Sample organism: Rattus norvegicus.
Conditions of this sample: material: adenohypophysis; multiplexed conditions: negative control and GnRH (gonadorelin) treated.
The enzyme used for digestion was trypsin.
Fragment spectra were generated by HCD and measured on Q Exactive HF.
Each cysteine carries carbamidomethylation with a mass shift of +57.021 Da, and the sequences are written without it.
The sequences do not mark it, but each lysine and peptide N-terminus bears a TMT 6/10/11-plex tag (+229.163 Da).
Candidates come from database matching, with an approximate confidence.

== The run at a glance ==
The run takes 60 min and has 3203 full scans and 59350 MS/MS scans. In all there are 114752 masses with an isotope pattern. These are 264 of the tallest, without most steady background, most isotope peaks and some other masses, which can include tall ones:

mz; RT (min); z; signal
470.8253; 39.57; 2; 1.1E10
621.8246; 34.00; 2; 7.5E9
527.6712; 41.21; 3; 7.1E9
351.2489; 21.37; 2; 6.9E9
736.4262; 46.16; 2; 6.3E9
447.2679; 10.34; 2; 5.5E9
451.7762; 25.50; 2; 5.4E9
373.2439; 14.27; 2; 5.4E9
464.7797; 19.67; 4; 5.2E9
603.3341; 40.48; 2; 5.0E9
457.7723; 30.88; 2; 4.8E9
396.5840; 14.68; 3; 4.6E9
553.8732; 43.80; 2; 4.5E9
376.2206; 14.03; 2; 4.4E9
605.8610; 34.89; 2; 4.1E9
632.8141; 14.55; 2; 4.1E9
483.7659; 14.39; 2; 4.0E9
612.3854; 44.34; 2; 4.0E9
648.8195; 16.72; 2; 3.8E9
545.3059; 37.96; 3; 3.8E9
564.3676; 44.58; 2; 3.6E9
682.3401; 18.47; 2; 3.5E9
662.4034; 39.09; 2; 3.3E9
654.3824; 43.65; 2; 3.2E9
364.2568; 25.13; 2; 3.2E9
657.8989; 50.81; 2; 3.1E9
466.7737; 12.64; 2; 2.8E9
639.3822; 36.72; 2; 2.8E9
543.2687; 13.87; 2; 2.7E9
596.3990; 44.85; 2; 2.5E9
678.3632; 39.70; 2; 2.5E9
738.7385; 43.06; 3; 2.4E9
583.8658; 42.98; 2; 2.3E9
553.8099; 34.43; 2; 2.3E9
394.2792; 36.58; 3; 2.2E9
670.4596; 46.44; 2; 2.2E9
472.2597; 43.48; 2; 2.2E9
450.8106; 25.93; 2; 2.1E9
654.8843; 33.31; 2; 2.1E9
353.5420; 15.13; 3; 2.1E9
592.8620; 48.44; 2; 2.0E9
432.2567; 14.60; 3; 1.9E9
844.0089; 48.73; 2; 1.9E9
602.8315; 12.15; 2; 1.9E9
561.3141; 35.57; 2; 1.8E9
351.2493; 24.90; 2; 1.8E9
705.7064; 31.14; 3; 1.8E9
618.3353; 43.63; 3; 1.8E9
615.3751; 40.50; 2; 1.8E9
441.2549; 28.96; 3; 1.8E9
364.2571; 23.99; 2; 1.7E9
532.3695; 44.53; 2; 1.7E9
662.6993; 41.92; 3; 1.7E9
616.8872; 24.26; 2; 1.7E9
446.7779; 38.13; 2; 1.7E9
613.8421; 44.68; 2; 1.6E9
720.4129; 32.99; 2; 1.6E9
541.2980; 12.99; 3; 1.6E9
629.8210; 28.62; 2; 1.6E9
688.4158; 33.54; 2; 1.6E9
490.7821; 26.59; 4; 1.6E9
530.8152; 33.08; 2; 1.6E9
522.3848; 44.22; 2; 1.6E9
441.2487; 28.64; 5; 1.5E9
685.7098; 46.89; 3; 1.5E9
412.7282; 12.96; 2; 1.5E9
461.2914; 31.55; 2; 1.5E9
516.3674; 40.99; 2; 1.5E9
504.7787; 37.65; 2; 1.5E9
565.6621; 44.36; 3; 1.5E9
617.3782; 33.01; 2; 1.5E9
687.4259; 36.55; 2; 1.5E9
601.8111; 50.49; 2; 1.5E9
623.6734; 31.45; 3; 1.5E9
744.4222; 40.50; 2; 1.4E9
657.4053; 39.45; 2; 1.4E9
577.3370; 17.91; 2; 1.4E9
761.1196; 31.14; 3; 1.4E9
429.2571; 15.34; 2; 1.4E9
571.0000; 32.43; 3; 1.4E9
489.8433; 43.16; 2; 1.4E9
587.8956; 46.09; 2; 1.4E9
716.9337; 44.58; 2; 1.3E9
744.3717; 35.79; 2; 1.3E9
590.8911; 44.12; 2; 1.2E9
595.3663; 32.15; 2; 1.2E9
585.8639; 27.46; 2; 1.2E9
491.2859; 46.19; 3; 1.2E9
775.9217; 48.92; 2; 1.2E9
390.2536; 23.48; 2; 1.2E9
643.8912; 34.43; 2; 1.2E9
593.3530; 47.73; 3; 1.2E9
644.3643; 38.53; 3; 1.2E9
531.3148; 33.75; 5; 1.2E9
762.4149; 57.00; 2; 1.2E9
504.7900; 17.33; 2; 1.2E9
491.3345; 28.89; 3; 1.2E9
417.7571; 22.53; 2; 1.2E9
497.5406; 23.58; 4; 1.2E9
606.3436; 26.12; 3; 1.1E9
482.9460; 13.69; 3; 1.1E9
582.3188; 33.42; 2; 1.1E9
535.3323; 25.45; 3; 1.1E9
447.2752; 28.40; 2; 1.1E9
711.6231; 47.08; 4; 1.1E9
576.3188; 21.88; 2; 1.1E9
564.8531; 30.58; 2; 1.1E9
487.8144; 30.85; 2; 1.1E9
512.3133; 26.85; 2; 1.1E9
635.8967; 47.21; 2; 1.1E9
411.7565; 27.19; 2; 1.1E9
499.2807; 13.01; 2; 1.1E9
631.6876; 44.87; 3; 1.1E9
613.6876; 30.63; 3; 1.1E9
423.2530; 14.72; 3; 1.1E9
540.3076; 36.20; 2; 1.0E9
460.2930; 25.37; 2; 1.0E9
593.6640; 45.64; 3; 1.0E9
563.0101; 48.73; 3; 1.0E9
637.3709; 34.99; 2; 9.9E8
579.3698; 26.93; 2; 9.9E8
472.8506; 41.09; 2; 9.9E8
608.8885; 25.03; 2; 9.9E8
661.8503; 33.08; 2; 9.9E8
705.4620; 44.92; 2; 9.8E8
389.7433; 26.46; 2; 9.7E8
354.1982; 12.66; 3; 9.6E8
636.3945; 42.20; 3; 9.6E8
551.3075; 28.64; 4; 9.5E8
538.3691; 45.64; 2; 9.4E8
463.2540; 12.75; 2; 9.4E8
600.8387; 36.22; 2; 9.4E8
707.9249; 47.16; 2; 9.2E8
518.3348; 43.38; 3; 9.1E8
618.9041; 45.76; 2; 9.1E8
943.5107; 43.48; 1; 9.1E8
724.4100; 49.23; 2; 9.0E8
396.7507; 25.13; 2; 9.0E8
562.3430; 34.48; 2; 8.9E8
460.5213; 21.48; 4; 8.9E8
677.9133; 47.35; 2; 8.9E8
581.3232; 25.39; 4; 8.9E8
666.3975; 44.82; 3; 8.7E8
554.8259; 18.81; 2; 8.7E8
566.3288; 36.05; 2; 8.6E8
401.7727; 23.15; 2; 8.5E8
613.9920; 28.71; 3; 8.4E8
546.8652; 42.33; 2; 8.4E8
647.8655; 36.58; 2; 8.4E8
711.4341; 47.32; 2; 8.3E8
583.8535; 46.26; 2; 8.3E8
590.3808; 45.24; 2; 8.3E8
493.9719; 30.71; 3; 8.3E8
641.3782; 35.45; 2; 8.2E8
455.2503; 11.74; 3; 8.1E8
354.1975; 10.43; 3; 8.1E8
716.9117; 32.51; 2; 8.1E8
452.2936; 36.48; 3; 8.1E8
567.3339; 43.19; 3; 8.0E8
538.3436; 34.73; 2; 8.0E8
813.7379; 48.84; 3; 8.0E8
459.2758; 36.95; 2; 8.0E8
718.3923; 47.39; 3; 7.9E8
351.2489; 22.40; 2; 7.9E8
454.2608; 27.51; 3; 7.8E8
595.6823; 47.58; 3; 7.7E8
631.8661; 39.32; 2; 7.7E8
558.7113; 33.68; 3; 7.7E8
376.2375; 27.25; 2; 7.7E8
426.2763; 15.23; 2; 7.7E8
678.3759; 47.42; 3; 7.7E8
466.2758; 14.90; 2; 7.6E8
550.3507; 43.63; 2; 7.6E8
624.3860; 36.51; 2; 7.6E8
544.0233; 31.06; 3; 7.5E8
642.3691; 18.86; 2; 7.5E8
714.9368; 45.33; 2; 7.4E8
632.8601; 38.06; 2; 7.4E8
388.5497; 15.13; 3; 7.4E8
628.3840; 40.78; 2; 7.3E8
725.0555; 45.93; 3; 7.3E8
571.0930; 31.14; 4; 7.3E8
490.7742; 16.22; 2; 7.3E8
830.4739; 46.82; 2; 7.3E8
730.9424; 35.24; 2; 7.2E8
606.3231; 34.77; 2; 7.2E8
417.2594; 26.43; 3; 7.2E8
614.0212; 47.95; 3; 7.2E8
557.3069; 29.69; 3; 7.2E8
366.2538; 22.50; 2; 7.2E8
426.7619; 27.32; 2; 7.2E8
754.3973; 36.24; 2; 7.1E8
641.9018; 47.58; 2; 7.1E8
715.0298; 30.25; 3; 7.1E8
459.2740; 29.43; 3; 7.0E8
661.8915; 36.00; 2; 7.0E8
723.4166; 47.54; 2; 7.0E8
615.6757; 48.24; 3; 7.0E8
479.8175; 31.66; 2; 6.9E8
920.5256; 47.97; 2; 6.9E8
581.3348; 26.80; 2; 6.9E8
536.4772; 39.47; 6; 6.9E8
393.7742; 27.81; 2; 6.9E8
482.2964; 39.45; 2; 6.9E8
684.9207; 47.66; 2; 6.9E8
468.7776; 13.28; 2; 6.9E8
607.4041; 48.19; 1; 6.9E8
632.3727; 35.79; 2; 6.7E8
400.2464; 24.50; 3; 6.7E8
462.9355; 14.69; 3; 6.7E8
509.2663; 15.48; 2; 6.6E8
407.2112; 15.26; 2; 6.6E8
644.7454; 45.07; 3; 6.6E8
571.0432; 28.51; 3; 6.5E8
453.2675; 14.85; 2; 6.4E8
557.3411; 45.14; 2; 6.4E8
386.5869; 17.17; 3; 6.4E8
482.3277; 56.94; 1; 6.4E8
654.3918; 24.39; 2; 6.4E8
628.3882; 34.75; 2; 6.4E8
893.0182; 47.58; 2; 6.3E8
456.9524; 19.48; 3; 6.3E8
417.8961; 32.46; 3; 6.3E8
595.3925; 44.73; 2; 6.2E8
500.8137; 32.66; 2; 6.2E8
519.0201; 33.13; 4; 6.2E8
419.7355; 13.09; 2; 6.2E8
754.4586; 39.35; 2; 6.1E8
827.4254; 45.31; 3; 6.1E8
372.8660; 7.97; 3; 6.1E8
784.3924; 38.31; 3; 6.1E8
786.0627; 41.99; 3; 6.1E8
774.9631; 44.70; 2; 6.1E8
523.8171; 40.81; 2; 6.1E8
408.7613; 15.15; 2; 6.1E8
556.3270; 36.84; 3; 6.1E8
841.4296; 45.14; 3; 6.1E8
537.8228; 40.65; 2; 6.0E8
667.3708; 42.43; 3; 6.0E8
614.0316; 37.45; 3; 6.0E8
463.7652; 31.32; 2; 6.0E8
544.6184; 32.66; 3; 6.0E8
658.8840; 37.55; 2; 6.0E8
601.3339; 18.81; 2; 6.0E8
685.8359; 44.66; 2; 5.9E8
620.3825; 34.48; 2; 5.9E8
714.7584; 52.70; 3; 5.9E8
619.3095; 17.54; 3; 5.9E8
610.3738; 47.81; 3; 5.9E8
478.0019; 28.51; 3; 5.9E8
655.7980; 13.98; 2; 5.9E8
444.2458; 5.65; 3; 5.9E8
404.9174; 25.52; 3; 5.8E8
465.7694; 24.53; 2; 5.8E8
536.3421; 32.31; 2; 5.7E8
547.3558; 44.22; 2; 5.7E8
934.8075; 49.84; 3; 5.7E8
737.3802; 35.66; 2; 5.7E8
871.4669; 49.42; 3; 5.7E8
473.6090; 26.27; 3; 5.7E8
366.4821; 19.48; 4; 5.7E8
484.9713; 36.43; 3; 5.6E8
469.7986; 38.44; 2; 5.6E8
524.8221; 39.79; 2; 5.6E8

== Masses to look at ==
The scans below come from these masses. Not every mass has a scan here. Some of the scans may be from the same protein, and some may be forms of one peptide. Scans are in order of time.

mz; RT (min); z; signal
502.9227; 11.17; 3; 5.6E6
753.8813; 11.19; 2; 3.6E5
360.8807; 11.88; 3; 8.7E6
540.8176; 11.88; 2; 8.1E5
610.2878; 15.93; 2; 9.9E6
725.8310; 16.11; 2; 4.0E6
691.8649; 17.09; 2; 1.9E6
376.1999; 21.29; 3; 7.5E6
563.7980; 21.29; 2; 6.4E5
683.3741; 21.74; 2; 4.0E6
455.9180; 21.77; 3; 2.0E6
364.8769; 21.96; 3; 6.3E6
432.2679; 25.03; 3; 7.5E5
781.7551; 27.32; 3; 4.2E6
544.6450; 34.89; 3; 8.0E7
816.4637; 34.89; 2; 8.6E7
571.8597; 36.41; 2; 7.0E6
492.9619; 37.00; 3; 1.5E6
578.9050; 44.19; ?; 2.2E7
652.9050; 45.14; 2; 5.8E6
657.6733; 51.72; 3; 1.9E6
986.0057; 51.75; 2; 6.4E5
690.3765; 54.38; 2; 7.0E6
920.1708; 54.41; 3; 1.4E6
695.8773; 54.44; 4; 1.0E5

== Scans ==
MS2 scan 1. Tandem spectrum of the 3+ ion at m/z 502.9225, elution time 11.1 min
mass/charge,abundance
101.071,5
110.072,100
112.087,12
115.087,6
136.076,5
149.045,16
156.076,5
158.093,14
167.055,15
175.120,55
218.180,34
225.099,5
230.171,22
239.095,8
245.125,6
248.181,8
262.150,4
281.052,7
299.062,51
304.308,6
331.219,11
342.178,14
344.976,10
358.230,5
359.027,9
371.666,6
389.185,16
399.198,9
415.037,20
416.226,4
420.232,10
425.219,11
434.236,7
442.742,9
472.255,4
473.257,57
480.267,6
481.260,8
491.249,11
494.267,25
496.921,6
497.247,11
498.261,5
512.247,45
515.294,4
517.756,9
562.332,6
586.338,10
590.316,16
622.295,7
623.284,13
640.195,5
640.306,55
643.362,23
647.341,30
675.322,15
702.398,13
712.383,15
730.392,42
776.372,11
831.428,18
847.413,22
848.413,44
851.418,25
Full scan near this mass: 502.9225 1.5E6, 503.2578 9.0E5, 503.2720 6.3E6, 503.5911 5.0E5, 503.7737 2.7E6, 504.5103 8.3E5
Top hit: QDLGSHQSYSR - high, 99%
Matched peaks: {"immonium Q": 101.071, "immonium H": 110.072, "immonium R-NH3": 112.087, "immonium Y": 136.076, "y1-NH3": 158.093, "y1": 175.120, "int SH": 225.099, "tag ion": 230.171, "y2-NH3": 245.125, "y2": 262.150, "b1": 358.230, "y6(2+)": 389.185, "y3": 425.219, "b6(2+)": 434.236, "b2": 473.257, "precursor-H2O(3+)": 496.921, "precursor-NH3(3+)": 497.247, "b7(2+)": 498.261, "y4": 512.247, "y9(2+)": 517.756, "b3": 586.338, "y5-H2O": 622.295, "y5-NH3": 623.284, "y5": 640.306, "b4": 643.362, "a5": 702.398, "b5-H2O": 712.383, "b5": 730.392}

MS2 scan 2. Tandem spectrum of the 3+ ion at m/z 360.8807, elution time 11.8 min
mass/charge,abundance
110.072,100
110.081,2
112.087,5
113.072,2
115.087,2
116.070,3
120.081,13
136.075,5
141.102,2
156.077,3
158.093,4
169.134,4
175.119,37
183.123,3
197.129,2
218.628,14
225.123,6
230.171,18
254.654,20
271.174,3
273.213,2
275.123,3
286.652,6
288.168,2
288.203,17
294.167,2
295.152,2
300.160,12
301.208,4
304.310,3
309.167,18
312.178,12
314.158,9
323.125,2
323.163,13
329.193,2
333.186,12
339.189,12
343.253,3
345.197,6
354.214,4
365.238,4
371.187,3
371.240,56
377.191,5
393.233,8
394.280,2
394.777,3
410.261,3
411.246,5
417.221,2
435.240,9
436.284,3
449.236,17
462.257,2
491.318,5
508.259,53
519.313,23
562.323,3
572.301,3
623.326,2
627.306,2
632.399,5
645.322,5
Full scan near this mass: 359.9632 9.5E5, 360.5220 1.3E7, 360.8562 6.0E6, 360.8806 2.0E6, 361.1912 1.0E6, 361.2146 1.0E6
Top hit: AAFIHHR - fairly high, 95%
Matched peaks: {"immonium H": 110.072, "immonium R-NH3": 112.087, "immonium F": 120.081, "y1-NH3": 158.093, "y1": 175.119, "y3(2+)": 225.123, "tag ion": 230.171, "a1": 273.213, "y2-H2O": 294.167, "y2-NH3": 295.152, "b1": 301.208, "y2": 312.178, "y3": 449.236, "a3": 491.318, "b3": 519.313, "y4": 562.323, "b4": 632.399}

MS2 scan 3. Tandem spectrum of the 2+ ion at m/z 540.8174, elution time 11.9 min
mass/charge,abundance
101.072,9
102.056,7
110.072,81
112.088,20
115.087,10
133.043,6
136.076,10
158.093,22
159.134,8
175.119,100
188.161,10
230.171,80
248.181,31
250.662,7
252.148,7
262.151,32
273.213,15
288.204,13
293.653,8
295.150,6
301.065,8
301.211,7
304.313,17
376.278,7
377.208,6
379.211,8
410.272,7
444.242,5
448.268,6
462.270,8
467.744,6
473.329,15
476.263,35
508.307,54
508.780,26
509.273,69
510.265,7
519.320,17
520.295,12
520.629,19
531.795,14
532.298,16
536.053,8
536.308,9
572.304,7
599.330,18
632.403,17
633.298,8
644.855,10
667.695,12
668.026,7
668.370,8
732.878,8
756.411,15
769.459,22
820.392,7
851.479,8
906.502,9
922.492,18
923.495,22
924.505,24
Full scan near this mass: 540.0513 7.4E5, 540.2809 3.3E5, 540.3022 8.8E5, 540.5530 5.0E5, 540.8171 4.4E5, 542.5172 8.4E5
Same neutral mass as scan 2, in a different charge state and at about the same time. The peaks in common include scan 2's b1, b3, b4 and y1.
Top hit: AAFIHHR - fairly high, 95%
Matched peaks: {"immonium H": 110.072, "immonium R-NH3": 112.088, "y1-NH3": 158.093, "y1": 175.119, "tag ion": 230.171, "a1": 273.213, "y2-NH3": 295.150, "b1": 301.211, "b3": 519.320, "precursor-NH3(2+)": 532.298, "b4": 632.403, "b5": 769.459, "b6": 906.502}

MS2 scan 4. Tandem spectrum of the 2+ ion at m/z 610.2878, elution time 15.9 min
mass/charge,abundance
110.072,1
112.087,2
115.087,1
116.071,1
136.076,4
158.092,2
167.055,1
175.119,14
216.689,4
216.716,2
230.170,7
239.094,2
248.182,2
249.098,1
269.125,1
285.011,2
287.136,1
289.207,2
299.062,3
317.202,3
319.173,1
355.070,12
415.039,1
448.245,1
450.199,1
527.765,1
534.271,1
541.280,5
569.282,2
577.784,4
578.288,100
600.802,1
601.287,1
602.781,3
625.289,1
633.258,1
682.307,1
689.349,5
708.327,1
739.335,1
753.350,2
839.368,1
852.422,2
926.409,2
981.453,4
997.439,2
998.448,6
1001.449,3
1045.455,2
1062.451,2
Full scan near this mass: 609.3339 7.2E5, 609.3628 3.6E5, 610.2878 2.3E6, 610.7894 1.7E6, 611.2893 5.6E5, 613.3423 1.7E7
Top hit: SMM[Oxidation]SAYER - fairly high, 90% or SM[Oxidation]MSAYER - very low, 5%
Matched peaks, assuming the first: {"immonium R-NH3": 112.087, "immonium Y": 136.076, "y1-NH3": 158.092, "y1": 175.119, "tag ion": 230.170, "y2-NH3": 287.136, "a1": 289.207, "b1": 317.202, "b2": 448.245, "y3-NH3": 450.199, "precursor-CH4SO(2+)": 578.288, "precursor-H2O(2+)": 601.287, "y5": 625.289, "b4": 682.307, "b5-CH4SO": 689.349, "y6-CH4SO": 708.327, "b5": 753.350, "y7-CH4SO": 839.368, "b7-CH4SO": 981.453, "b7": 1045.455}

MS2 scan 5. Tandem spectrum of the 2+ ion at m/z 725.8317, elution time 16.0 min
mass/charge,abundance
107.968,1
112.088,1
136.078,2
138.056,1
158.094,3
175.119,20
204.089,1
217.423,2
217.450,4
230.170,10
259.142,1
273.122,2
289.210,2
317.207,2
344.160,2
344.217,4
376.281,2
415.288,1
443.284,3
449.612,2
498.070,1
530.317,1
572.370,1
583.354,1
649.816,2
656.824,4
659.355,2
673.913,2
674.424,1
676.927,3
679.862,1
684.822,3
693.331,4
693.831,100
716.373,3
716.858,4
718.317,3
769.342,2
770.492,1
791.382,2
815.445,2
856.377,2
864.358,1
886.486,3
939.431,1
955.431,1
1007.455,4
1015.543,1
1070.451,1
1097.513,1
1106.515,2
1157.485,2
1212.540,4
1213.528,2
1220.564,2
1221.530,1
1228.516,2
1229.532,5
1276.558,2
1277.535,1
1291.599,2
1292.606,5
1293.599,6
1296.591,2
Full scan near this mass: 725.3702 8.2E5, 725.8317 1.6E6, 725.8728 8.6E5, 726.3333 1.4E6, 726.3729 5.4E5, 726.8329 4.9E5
Top hit: SMM[Oxidation]SSYSAADR - low, 50% or SM[Oxidation]MSSYSAADR - low, 40%
Matched peaks, assuming the first: {"immonium R-NH3": 112.088, "immonium Y": 136.078, "y1-NH3": 158.094, "y1": 175.119, "tag ion": 230.170, "y2-NH3": 273.122, "a1": 289.210, "b1": 317.207, "y3-NH3": 344.160, "precursor-CH4SO(2+)": 693.831, "b5": 769.342, "y8": 856.377, "b9-CH4SO": 1097.513, "b10-CH4SO": 1212.540, "b10": 1276.558}

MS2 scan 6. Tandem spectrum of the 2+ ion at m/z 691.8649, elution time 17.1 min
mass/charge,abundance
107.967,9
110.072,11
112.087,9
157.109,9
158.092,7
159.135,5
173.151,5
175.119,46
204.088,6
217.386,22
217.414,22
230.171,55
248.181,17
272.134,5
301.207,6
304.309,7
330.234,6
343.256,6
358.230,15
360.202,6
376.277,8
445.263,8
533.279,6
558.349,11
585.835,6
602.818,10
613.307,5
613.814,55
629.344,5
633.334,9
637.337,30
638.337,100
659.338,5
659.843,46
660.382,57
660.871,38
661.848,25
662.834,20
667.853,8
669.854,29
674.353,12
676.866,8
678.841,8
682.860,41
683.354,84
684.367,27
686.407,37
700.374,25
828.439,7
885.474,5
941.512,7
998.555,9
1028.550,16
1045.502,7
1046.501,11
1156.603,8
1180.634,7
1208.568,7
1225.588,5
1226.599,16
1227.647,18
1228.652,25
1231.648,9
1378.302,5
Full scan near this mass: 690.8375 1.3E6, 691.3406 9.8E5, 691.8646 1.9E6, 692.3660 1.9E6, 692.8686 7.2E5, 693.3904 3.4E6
Top hit: unidentified

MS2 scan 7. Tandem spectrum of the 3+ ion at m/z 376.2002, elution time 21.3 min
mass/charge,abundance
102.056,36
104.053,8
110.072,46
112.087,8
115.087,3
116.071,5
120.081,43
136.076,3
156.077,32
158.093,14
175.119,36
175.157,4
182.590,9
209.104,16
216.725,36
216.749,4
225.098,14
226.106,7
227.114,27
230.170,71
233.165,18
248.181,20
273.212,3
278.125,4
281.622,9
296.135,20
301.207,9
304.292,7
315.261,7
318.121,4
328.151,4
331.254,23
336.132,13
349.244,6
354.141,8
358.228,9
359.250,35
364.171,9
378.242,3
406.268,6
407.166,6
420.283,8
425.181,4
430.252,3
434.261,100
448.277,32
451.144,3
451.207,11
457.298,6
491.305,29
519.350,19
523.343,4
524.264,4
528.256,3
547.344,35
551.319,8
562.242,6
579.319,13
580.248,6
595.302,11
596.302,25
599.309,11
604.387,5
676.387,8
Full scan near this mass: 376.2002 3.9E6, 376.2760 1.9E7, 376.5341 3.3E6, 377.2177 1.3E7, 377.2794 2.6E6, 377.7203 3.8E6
Top hit: FGLESHAH - high, 99%
Matched peaks: {"immonium E": 102.056, "immonium H": 110.072, "immonium F": 120.081, "y1": 156.077, "y3(2+)": 182.590, "y2-H2O": 209.104, "y4(2+)": 226.106, "y2": 227.114, "tag ion": 230.170, "int SHA-H2O": 278.125, "y5-H2O(2+)": 281.622, "int SHA": 296.135, "int ESH-H2O": 336.132, "a1": 349.244, "int ESH": 354.141, "y3": 364.171, "a2": 406.268, "int ESHA": 425.181, "b2": 434.261, "y4": 451.207, "a3": 519.350, "b3": 547.344, "y5-H2O": 562.242, "y5": 580.248, "b4": 676.387}

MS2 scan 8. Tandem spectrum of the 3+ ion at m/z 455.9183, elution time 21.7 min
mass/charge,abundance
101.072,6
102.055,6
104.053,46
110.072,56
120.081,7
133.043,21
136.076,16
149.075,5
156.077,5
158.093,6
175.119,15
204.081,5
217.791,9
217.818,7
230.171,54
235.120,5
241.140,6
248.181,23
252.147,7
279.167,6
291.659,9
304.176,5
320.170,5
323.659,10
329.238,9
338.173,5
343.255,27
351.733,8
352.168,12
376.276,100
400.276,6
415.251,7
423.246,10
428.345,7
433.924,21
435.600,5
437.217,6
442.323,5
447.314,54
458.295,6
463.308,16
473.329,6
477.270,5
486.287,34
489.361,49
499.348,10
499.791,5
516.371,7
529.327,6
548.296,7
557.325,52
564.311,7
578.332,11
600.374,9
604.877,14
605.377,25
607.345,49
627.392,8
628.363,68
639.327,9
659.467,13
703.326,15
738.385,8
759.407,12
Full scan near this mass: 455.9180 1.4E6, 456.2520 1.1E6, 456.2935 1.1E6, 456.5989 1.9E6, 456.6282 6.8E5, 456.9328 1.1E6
Top hit: ANAAAMCAK - high, 99%
Matched peaks: {"immonium M": 104.053, "immonium C(cam)": 133.043, "tag ion": 230.171, "y3(2+)": 304.176, "y1": 376.276, "b2": 415.251, "y2": 447.314, "a3": 458.295, "b3": 486.287, "a4": 529.327, "b4": 557.325, "y3": 607.345, "b5": 628.363, "y4": 738.385, "b6": 759.407}

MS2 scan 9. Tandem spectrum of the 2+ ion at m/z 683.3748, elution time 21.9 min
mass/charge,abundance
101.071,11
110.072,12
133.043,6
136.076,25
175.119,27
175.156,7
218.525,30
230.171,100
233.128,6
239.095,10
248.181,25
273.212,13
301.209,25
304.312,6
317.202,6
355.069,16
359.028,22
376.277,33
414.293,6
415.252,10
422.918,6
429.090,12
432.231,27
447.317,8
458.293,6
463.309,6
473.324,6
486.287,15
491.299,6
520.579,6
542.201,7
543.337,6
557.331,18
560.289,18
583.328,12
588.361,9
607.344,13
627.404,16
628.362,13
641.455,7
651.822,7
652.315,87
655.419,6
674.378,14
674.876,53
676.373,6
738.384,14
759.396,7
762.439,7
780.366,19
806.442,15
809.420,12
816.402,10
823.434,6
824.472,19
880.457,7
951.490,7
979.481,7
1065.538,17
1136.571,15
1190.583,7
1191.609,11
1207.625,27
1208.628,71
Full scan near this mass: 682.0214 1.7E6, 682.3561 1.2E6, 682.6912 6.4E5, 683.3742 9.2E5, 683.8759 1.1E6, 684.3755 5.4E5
The same neutral mass as scan 8, in a different charge state and at about the same time. Recurring here: scan 8's b3, b4, b5, b6, y1, y2, y3 and y4.
Top hit: ANAAAMCAK - high, 99%
Matched peaks: {"immonium C(cam)": 133.043, "tag ion": 230.171, "a1": 273.212, "b1": 301.209, "y1": 376.277, "b2": 415.252, "y2": 447.317, "a3": 458.293, "b3": 486.287, "b4": 557.331, "y3": 607.344, "b5": 628.362, "y4": 738.384, "b6": 759.396, "y5": 809.420, "y6": 880.457, "y7": 951.490, "y8": 1065.538}

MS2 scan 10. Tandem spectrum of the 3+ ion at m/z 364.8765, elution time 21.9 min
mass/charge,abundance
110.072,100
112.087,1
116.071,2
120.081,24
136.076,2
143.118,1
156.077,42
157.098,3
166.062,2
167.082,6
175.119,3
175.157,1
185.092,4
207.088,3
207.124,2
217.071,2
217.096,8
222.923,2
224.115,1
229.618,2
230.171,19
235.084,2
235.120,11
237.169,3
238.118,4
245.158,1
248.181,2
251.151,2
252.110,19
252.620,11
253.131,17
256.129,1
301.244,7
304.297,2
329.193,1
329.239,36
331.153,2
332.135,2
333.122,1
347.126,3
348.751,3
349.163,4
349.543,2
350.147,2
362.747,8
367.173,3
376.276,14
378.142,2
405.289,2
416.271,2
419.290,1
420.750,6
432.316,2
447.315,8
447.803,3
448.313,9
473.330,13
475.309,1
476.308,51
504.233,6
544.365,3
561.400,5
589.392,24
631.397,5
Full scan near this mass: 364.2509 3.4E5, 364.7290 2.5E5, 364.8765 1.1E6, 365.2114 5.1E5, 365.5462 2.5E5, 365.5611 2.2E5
Top hit: VFIHNPH - high, 99%
Matched peaks: {"immonium H": 110.072, "immonium F": 120.081, "y1": 156.077, "int HN-CO": 224.115, "tag ion": 230.171, "y2-H2O": 235.120, "int IH": 251.151, "int HN": 252.110, "y4(2+)": 252.620, "y2": 253.131, "a1": 301.244, "b1": 329.239, "y3-H2O": 349.163, "y3-NH3": 350.147, "y3": 367.173, "b5(2+)": 420.750, "a2": 448.313, "b2": 476.308, "y4": 504.233, "a3": 561.400, "b3": 589.392}

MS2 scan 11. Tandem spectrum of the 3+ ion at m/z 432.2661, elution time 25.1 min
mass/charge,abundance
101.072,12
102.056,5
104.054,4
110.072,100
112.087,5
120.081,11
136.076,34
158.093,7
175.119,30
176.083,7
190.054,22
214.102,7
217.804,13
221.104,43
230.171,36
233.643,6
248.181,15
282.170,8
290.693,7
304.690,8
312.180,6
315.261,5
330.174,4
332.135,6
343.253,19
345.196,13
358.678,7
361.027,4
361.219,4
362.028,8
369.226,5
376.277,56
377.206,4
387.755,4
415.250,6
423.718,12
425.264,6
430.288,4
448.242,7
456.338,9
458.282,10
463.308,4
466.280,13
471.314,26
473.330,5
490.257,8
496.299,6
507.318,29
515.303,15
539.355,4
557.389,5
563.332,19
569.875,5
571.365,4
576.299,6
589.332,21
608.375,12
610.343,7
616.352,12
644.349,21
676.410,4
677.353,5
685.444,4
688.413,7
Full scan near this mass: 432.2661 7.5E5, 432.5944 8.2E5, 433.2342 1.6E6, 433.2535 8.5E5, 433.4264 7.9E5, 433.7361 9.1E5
Top hit: IITQNALHR - high, 99%
Matched peaks: {"immonium Q": 101.072, "immonium H": 110.072, "immonium R-NH3": 112.087, "y1-NH3": 158.093, "y1": 175.119, "tag ion": 230.171, "y2": 312.180, "a1": 315.261, "b1": 343.253, "y3": 425.264, "b2": 456.338, "y4": 496.299, "b3": 557.389, "y5": 610.343, "b4": 685.444}

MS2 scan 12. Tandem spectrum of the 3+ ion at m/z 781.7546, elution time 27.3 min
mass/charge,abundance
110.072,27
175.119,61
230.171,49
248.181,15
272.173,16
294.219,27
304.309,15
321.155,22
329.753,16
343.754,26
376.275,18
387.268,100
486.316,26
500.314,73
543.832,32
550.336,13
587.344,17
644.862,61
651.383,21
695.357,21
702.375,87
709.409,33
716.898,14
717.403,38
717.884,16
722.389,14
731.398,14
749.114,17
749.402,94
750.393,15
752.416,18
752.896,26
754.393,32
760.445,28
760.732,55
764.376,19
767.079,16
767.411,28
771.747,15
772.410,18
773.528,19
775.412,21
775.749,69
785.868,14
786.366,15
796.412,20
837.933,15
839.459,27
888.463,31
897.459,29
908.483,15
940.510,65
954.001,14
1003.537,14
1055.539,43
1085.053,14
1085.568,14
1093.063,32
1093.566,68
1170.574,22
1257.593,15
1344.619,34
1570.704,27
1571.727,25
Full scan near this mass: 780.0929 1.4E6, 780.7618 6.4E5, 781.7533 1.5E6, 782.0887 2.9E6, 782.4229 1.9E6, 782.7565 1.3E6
Top hit: KVSPESSDDTSTTIVYR - high, 99%
Matched peaks: {"y1": 175.119, "tag ion": 230.171, "b1(2+)": 294.219, "y2-NH3": 321.155, "b2(2+)": 343.754, "b3(2+)": 387.268, "b5(2+)": 500.314, "b6(2+)": 543.832, "y4": 550.336, "b7(2+)": 587.344, "b8(2+)": 644.862, "y5": 651.383, "b9(2+)": 702.375, "y6": 752.416, "b10(2+)": 752.896, "b3": 773.528, "precursor-H2O(3+)": 775.749, "y14(2+)": 785.868, "y14(2+) M+1": 786.366, "b11(2+)": 796.412, "b12-H2O(2+)": 837.933, "y7": 839.459, "b13-H2O(2+)": 888.463, "b13(2+)": 897.459, "y8": 940.510, "b14(2+)": 954.001, "b15(2+)": 1003.537, "y9": 1055.539, "b16(2+)": 1085.053, "y10": 1170.574, "y11": 1257.593, "y12": 1344.619, "y14": 1570.704}

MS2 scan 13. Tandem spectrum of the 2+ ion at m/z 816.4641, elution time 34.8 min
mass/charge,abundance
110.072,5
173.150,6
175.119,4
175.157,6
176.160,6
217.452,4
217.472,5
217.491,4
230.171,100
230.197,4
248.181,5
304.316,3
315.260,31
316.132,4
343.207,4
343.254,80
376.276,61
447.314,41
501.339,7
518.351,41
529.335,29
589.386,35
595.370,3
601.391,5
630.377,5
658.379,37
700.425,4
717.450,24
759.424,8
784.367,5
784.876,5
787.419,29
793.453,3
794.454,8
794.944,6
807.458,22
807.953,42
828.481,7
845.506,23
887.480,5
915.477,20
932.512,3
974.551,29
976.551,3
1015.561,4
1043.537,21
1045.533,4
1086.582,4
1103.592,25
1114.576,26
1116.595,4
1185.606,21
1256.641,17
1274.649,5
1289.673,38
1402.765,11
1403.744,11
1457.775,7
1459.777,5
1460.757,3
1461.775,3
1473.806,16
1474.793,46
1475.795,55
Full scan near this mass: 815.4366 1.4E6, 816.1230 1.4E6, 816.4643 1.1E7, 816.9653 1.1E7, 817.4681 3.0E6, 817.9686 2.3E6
Top hit: LWEEQQAAAK - high, 99%
Matched peaks: {"tag ion": 230.171, "a1": 315.260, "int WE": 316.132, "b1": 343.254, "y1": 376.276, "y2": 447.314, "a2": 501.339, "y3": 518.351, "b2": 529.335, "y4": 589.386, "a3": 630.377, "b3": 658.379, "y5-NH3": 700.425, "y5": 717.450, "a4": 759.424, "b4": 787.419, "precursor-H2O(2+)": 807.458, "precursor-NH3(2+)": 807.953, "y6-NH3": 828.481, "y6": 845.506, "a5": 887.480, "b5": 915.477, "y7": 974.551, "b6": 1043.537, "a7": 1086.582, "y8": 1103.592, "b7": 1114.576, "b8": 1185.606, "b9": 1256.641, "y9": 1289.673}

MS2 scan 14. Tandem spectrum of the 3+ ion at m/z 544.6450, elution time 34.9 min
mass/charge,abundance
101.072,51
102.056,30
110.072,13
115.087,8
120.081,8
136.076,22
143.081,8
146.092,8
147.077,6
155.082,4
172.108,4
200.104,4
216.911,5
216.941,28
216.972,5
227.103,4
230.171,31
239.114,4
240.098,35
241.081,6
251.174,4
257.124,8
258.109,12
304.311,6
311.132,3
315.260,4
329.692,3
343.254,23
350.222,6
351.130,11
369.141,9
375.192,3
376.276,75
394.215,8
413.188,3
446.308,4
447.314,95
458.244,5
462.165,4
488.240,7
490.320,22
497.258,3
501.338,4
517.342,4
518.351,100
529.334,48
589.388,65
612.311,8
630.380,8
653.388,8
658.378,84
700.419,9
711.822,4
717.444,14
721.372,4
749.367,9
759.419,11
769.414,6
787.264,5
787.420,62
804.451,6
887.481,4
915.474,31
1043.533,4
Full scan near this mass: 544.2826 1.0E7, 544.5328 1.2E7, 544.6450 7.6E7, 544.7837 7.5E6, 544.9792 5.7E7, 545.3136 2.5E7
The same neutral mass as scan 13, at another charge and at about the same time. The peaks in common include that scan's b4, b5, b6, y1, y2, y3, y4 and y5.
Top hit: LWEEQQAAAK - high, 99%
Matched peaks: {"immonium Q": 101.072, "immonium E": 102.056, "int AA-CO": 115.087, "int AA": 143.081, "int QA-CO": 172.108, "int QA": 200.104, "tag ion": 230.171, "int EQ-H2O": 240.098, "int QQ": 257.124, "int EQ": 258.109, "a1": 315.260, "b1": 343.254, "y1": 376.276, "y2": 447.314, "a2": 501.338, "y3": 518.351, "b2": 529.334, "y4": 589.388, "a3": 630.380, "b3": 658.378, "y5-NH3": 700.419, "y5": 717.444, "b4-H2O": 769.414, "b4": 787.420, "a5": 887.481, "b5": 915.474, "b6": 1043.533}

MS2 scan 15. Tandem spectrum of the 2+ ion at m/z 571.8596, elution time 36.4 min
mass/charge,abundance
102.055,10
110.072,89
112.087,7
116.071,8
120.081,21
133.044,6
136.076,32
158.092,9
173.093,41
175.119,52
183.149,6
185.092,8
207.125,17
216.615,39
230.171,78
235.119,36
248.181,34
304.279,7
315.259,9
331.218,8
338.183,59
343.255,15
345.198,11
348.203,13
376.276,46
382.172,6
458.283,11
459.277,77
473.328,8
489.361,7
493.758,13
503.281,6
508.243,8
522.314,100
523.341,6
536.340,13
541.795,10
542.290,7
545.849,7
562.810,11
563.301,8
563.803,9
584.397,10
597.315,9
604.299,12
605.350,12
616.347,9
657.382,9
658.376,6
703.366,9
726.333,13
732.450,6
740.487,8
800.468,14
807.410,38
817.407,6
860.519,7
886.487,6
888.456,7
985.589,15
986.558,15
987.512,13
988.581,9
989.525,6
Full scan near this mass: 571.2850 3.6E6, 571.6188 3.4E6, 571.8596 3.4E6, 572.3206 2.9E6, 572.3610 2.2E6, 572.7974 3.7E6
Top hit: LAAVVGVER - fairly high, 90%
Matched peaks: {"immonium E": 102.055, "immonium R-NH3": 112.087, "y1-NH3": 158.092, "y1": 175.119, "tag ion": 230.171, "a1": 315.259, "b1": 343.255, "y5-NH3": 542.290, "b4": 584.397, "b6": 740.487, "y8": 800.468}

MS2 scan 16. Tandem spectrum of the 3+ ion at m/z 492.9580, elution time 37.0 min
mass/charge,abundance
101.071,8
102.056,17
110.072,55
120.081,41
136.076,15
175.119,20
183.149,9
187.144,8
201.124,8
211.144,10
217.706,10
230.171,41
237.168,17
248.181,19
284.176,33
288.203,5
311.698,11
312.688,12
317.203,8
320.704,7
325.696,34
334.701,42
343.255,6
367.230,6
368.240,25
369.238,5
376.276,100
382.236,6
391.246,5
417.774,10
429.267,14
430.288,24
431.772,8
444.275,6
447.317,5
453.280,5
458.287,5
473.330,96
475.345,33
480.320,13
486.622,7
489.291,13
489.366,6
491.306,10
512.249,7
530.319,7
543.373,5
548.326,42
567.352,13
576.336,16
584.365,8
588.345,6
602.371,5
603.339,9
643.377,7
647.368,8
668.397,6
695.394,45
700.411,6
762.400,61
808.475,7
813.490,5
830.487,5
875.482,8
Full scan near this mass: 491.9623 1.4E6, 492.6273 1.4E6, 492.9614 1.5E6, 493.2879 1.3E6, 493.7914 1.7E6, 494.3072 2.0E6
Top hit: AQFADIEPK - fairly high, 90%
Matched peaks: {"immonium Q": 101.071, "immonium E": 102.056, "immonium F": 120.081, "tag ion": 230.171, "y2(2+)": 237.168, "y1": 376.276, "b2": 429.267, "y2": 473.330, "b3": 576.336, "y3-H2O": 584.365, "y3": 602.371, "b4": 647.368, "b5": 762.400, "y5": 830.487, "b6": 875.482}

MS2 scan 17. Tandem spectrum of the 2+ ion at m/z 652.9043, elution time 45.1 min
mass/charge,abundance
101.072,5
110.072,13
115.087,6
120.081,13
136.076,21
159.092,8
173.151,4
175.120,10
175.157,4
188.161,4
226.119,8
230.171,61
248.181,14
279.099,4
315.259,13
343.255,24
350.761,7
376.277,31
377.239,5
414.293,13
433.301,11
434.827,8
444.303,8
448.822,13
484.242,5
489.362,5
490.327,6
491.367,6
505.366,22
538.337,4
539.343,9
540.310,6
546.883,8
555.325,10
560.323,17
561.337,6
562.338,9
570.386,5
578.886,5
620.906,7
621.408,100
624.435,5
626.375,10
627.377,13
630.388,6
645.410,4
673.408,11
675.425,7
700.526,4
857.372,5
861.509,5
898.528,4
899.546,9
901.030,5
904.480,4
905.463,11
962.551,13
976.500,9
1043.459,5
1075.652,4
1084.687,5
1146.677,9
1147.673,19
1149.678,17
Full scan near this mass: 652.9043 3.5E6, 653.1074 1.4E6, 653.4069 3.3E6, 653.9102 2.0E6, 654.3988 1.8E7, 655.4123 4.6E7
Top hit: ITWIEGK - high, 99%
Matched peaks: {"immonium W": 159.092, "tag ion": 230.171, "a1": 315.259, "b1": 343.255, "y1": 376.277, "y2": 433.301, "b2": 444.303, "y3": 562.338, "b3": 630.388, "y4": 675.425, "y5": 861.509, "y6": 962.551}

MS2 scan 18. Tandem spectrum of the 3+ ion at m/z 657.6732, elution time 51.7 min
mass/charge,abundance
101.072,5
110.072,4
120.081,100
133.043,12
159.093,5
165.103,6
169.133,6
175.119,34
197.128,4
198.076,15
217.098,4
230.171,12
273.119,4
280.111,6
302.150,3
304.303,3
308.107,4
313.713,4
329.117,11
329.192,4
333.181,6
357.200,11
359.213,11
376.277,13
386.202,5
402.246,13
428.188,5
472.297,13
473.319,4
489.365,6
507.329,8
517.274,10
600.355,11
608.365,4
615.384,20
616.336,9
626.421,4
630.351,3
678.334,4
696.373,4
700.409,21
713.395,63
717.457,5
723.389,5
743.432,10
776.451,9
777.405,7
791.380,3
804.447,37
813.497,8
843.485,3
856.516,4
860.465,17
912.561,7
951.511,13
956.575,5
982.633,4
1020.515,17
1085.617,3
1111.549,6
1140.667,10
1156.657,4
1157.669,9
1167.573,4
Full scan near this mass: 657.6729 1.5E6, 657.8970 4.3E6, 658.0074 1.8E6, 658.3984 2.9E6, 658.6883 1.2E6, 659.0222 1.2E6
Top hit: EIQGFFCFPVDNLR - high, 99%
Matched peaks: {"immonium Q": 101.072, "immonium F": 120.081, "immonium C(cam)": 133.043, "int PV-CO": 169.133, "y1": 175.119, "int PV": 197.128, "tag ion": 230.171, "int FC-CO": 280.111, "int FC": 308.107, "y6(2+)": 357.200, "b1": 359.213, "y3": 402.246, "b2": 472.297, "y4": 517.274, "b3": 600.355, "y5": 616.336, "y6-NH3": 696.373, "y6": 713.395, "a5": 776.451, "b5": 804.447, "y7": 860.465, "b6": 951.511, "b7": 1111.549, "y9": 1167.573}
Probably co-isolated: EIIDLVLDR (2+, m/z 657.90): y5 615.384, b4 700.409, b5 813.497, b6 912.561, y8 956.575, b8 1140.667

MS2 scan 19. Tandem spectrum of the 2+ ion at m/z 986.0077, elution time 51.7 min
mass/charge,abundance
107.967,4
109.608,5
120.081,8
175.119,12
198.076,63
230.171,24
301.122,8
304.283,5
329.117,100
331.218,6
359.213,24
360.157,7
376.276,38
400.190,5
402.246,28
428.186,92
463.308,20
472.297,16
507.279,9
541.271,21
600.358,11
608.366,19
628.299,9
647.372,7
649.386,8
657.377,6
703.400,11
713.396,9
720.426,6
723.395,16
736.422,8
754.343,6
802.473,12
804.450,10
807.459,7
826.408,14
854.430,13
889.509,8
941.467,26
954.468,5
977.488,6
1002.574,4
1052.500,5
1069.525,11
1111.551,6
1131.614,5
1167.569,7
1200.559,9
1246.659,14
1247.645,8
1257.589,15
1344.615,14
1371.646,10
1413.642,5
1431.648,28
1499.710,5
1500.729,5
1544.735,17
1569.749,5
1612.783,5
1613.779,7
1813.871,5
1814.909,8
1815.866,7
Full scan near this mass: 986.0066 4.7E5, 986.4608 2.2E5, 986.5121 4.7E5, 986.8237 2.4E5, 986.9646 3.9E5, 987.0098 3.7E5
Same neutral mass as scan 18, in a different charge state and at about the same time. Shared peaks include that scan's b2, b3, b5, b7, y1, y3, y6 and y9.
Top hit: EIQGFFCFPVDNLR - high, 99%
Matched peaks: {"immonium F": 120.081, "y1": 175.119, "tag ion": 230.171, "a1": 331.218, "b1": 359.213, "y3": 402.246, "b2": 472.297, "b3": 600.358, "b4": 657.377, "y6": 713.396, "b5": 804.450, "precursor-NH3(2+)": 977.488, "b7": 1111.551, "y9": 1167.569, "y11": 1371.646, "y12": 1499.710, "b11": 1569.749, "y13": 1612.783, "y13 M+1": 1613.779}

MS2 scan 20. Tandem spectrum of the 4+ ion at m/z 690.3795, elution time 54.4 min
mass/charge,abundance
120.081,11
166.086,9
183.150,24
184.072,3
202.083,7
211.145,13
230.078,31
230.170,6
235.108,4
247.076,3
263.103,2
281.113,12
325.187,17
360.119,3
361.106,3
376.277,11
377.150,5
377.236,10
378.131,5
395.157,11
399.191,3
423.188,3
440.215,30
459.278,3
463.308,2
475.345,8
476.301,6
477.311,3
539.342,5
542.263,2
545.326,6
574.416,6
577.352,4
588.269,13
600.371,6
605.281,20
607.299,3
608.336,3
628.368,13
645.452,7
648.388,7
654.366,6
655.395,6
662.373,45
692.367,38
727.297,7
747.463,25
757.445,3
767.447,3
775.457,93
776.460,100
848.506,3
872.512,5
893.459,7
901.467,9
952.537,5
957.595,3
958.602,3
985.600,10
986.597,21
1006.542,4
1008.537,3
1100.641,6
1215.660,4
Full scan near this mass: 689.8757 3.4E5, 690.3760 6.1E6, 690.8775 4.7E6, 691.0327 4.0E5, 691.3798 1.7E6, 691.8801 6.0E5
Top hit: SAAPVMDLLGLDAPVACSIANSK - fairly high, 90%
Matched peaks: {"tag ion": 230.170, "y1": 376.277, "b3": 459.278, "y2": 463.308, "y3": 577.352, "y4": 648.388, "b5": 655.395, "y6": 848.506, "b7": 901.467, "y7": 1008.537}
Probably co-isolated: DSIFSNLIGQLDYK (3+, m/z 691.06): y2 539.342, y3 654.366, y4 767.447, b6 893.459, y6 952.537, b7 1006.542

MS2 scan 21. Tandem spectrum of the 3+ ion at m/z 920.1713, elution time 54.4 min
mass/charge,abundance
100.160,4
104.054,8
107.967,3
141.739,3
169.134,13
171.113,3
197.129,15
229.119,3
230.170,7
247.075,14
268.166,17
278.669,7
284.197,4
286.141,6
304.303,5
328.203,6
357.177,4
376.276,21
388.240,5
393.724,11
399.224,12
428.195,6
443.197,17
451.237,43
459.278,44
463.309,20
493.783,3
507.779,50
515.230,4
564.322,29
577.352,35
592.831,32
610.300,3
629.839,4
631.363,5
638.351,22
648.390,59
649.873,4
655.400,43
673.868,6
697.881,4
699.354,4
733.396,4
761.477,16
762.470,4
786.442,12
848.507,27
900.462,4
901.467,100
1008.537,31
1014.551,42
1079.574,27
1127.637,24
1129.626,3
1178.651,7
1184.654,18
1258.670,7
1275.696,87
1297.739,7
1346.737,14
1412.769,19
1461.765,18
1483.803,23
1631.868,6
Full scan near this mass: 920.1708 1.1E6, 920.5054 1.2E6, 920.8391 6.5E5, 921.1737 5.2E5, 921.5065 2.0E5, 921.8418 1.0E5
The same neutral mass as scan 20, at another charge and at about the same time. Recurring here: scan 20's b5, b7, y1, y2, y3, y4, y6 and y7.
Top hit: SAAPVMDLLGLDAPVACSIANSK - high, 99%
Matched peaks: {"immonium M": 104.054, "int PV-CO": 169.134, "int LG": 171.113, "int PV": 197.129, "int DL": 229.119, "tag ion": 230.170, "int MD": 247.075, "int APV": 268.166, "int LLG": 284.197, "int GLD": 286.141, "int GLDA": 357.177, "y1": 376.276, "b2": 388.240, "int DLLG": 399.224, "int PVAC": 428.195, "int PVMD": 443.197, "b3": 459.278, "y2": 463.309, "int PVACS": 515.230, "y3": 577.352, "y10-NH3(2+)": 629.839, "y4-NH3": 631.363, "y10(2+)": 638.351, "y4": 648.390, "b5": 655.400, "y11(2+)": 673.868, "y5": 761.477, "b6": 786.442, "y6": 848.507, "b7": 901.467, "y7": 1008.537, "b8": 1014.551, "y8": 1079.574, "b9": 1127.637, "y9": 1178.651, "b10": 1184.654, "y10-NH3": 1258.670, "y10": 1275.696, "b11": 1297.739, "y11": 1346.737, "b12": 1412.769, "y12": 1461.765, "b13": 1483.803, "y14": 1631.868}

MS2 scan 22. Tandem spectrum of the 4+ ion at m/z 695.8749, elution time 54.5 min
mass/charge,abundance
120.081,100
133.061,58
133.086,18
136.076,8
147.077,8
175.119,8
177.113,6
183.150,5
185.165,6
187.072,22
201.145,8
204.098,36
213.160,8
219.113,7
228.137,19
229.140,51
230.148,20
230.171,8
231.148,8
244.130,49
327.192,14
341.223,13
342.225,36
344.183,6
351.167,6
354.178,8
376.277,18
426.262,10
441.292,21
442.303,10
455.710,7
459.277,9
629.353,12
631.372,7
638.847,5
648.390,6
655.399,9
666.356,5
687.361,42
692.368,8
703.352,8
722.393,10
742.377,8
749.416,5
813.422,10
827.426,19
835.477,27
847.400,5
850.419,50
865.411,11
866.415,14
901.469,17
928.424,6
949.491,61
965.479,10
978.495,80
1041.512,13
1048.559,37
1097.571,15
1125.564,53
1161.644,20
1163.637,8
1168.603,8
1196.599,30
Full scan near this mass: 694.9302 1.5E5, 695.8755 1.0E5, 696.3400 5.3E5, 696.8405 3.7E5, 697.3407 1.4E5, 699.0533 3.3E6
Top hit: SAAPVMDLLGLDAPVACSIANSK and a sodium ion in place of a proton (+21.982 Da), position not fixed by the fragments - low, 40%
Matched peaks: {"tag ion": 230.171, "y1": 376.277, "b3": 459.277, "y10-H2O(2+)": 629.353, "y4": 648.390, "b5": 655.399, "y12(2+)": 742.377, "y14(2+)": 827.426, "b7": 901.469}

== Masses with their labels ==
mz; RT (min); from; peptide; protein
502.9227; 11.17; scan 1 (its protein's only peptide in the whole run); QDLGSHQSYSR; Cd34 (rests on one peptide)
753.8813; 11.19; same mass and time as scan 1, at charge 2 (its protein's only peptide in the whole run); QDLGSHQSYSR; Cd34 (rests on one peptide)
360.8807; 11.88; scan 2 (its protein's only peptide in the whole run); AAFIHHR; Aaas (rests on one peptide)
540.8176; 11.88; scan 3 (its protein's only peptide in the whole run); AAFIHHR; Aaas (rests on one peptide)
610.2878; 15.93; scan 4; SMM[Oxidation]SAYER (site uncertain); Son
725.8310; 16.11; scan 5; SMM[Oxidation]SSYSAADR (site uncertain); Son
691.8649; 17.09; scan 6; unlabelled; -
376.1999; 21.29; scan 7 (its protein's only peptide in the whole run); FGLESHAH; Abcf1 (rests on one peptide)
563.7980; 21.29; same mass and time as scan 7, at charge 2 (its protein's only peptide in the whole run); FGLESHAH; Abcf1 (rests on one peptide)
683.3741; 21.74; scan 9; ANAAAMCAK; Son
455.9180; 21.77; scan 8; ANAAAMCAK; Son
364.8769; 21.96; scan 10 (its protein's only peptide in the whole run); VFIHNPH; Bbs2 (rests on one peptide)
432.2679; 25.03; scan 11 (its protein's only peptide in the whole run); IITQNALHR; Scnm1 (rests on one peptide)
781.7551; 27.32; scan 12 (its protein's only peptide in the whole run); KVSPESSDDTSTTIVYR; Gls (rests on one peptide)
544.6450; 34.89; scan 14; LWEEQQAAAK; Prkcsh
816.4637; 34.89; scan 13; LWEEQQAAAK; Prkcsh
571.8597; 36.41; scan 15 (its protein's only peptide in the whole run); LAAVVGVER; Utp25 (rests on one peptide)
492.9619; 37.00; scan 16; AQFADIEPK; Egln1
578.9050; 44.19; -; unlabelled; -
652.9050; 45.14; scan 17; ITWIEGK; Egln1
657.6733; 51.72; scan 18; EIQGFFCFPVDNLR; Prpsap1
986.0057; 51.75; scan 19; EIQGFFCFPVDNLR; Prpsap1
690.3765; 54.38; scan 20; SAAPVMDLLGLDAPVACSIANSK; Smap2
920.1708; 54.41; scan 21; SAAPVMDLLGLDAPVACSIANSK; Smap2
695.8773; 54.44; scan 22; SAAPVMDLLGLDAPVACSIANSK with a sodium ion in place of a proton (+21.982 Da); the site is not settled (only a guess); Smap2, if the peptide is right

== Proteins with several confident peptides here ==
- Scans 4, 5, 8 and 9: 3 peptides of Protein SON (Son, F1MAQ7). These scans cover residues 1030-1037, 1089-1099 and 2084-2092 of its 2446 residues.
- Scans 16 and 17: 2 peptides of Egl nine homolog 1 (Egln1, P59722). These scans cover residues 171-177 and 266-274 of its 338 residues.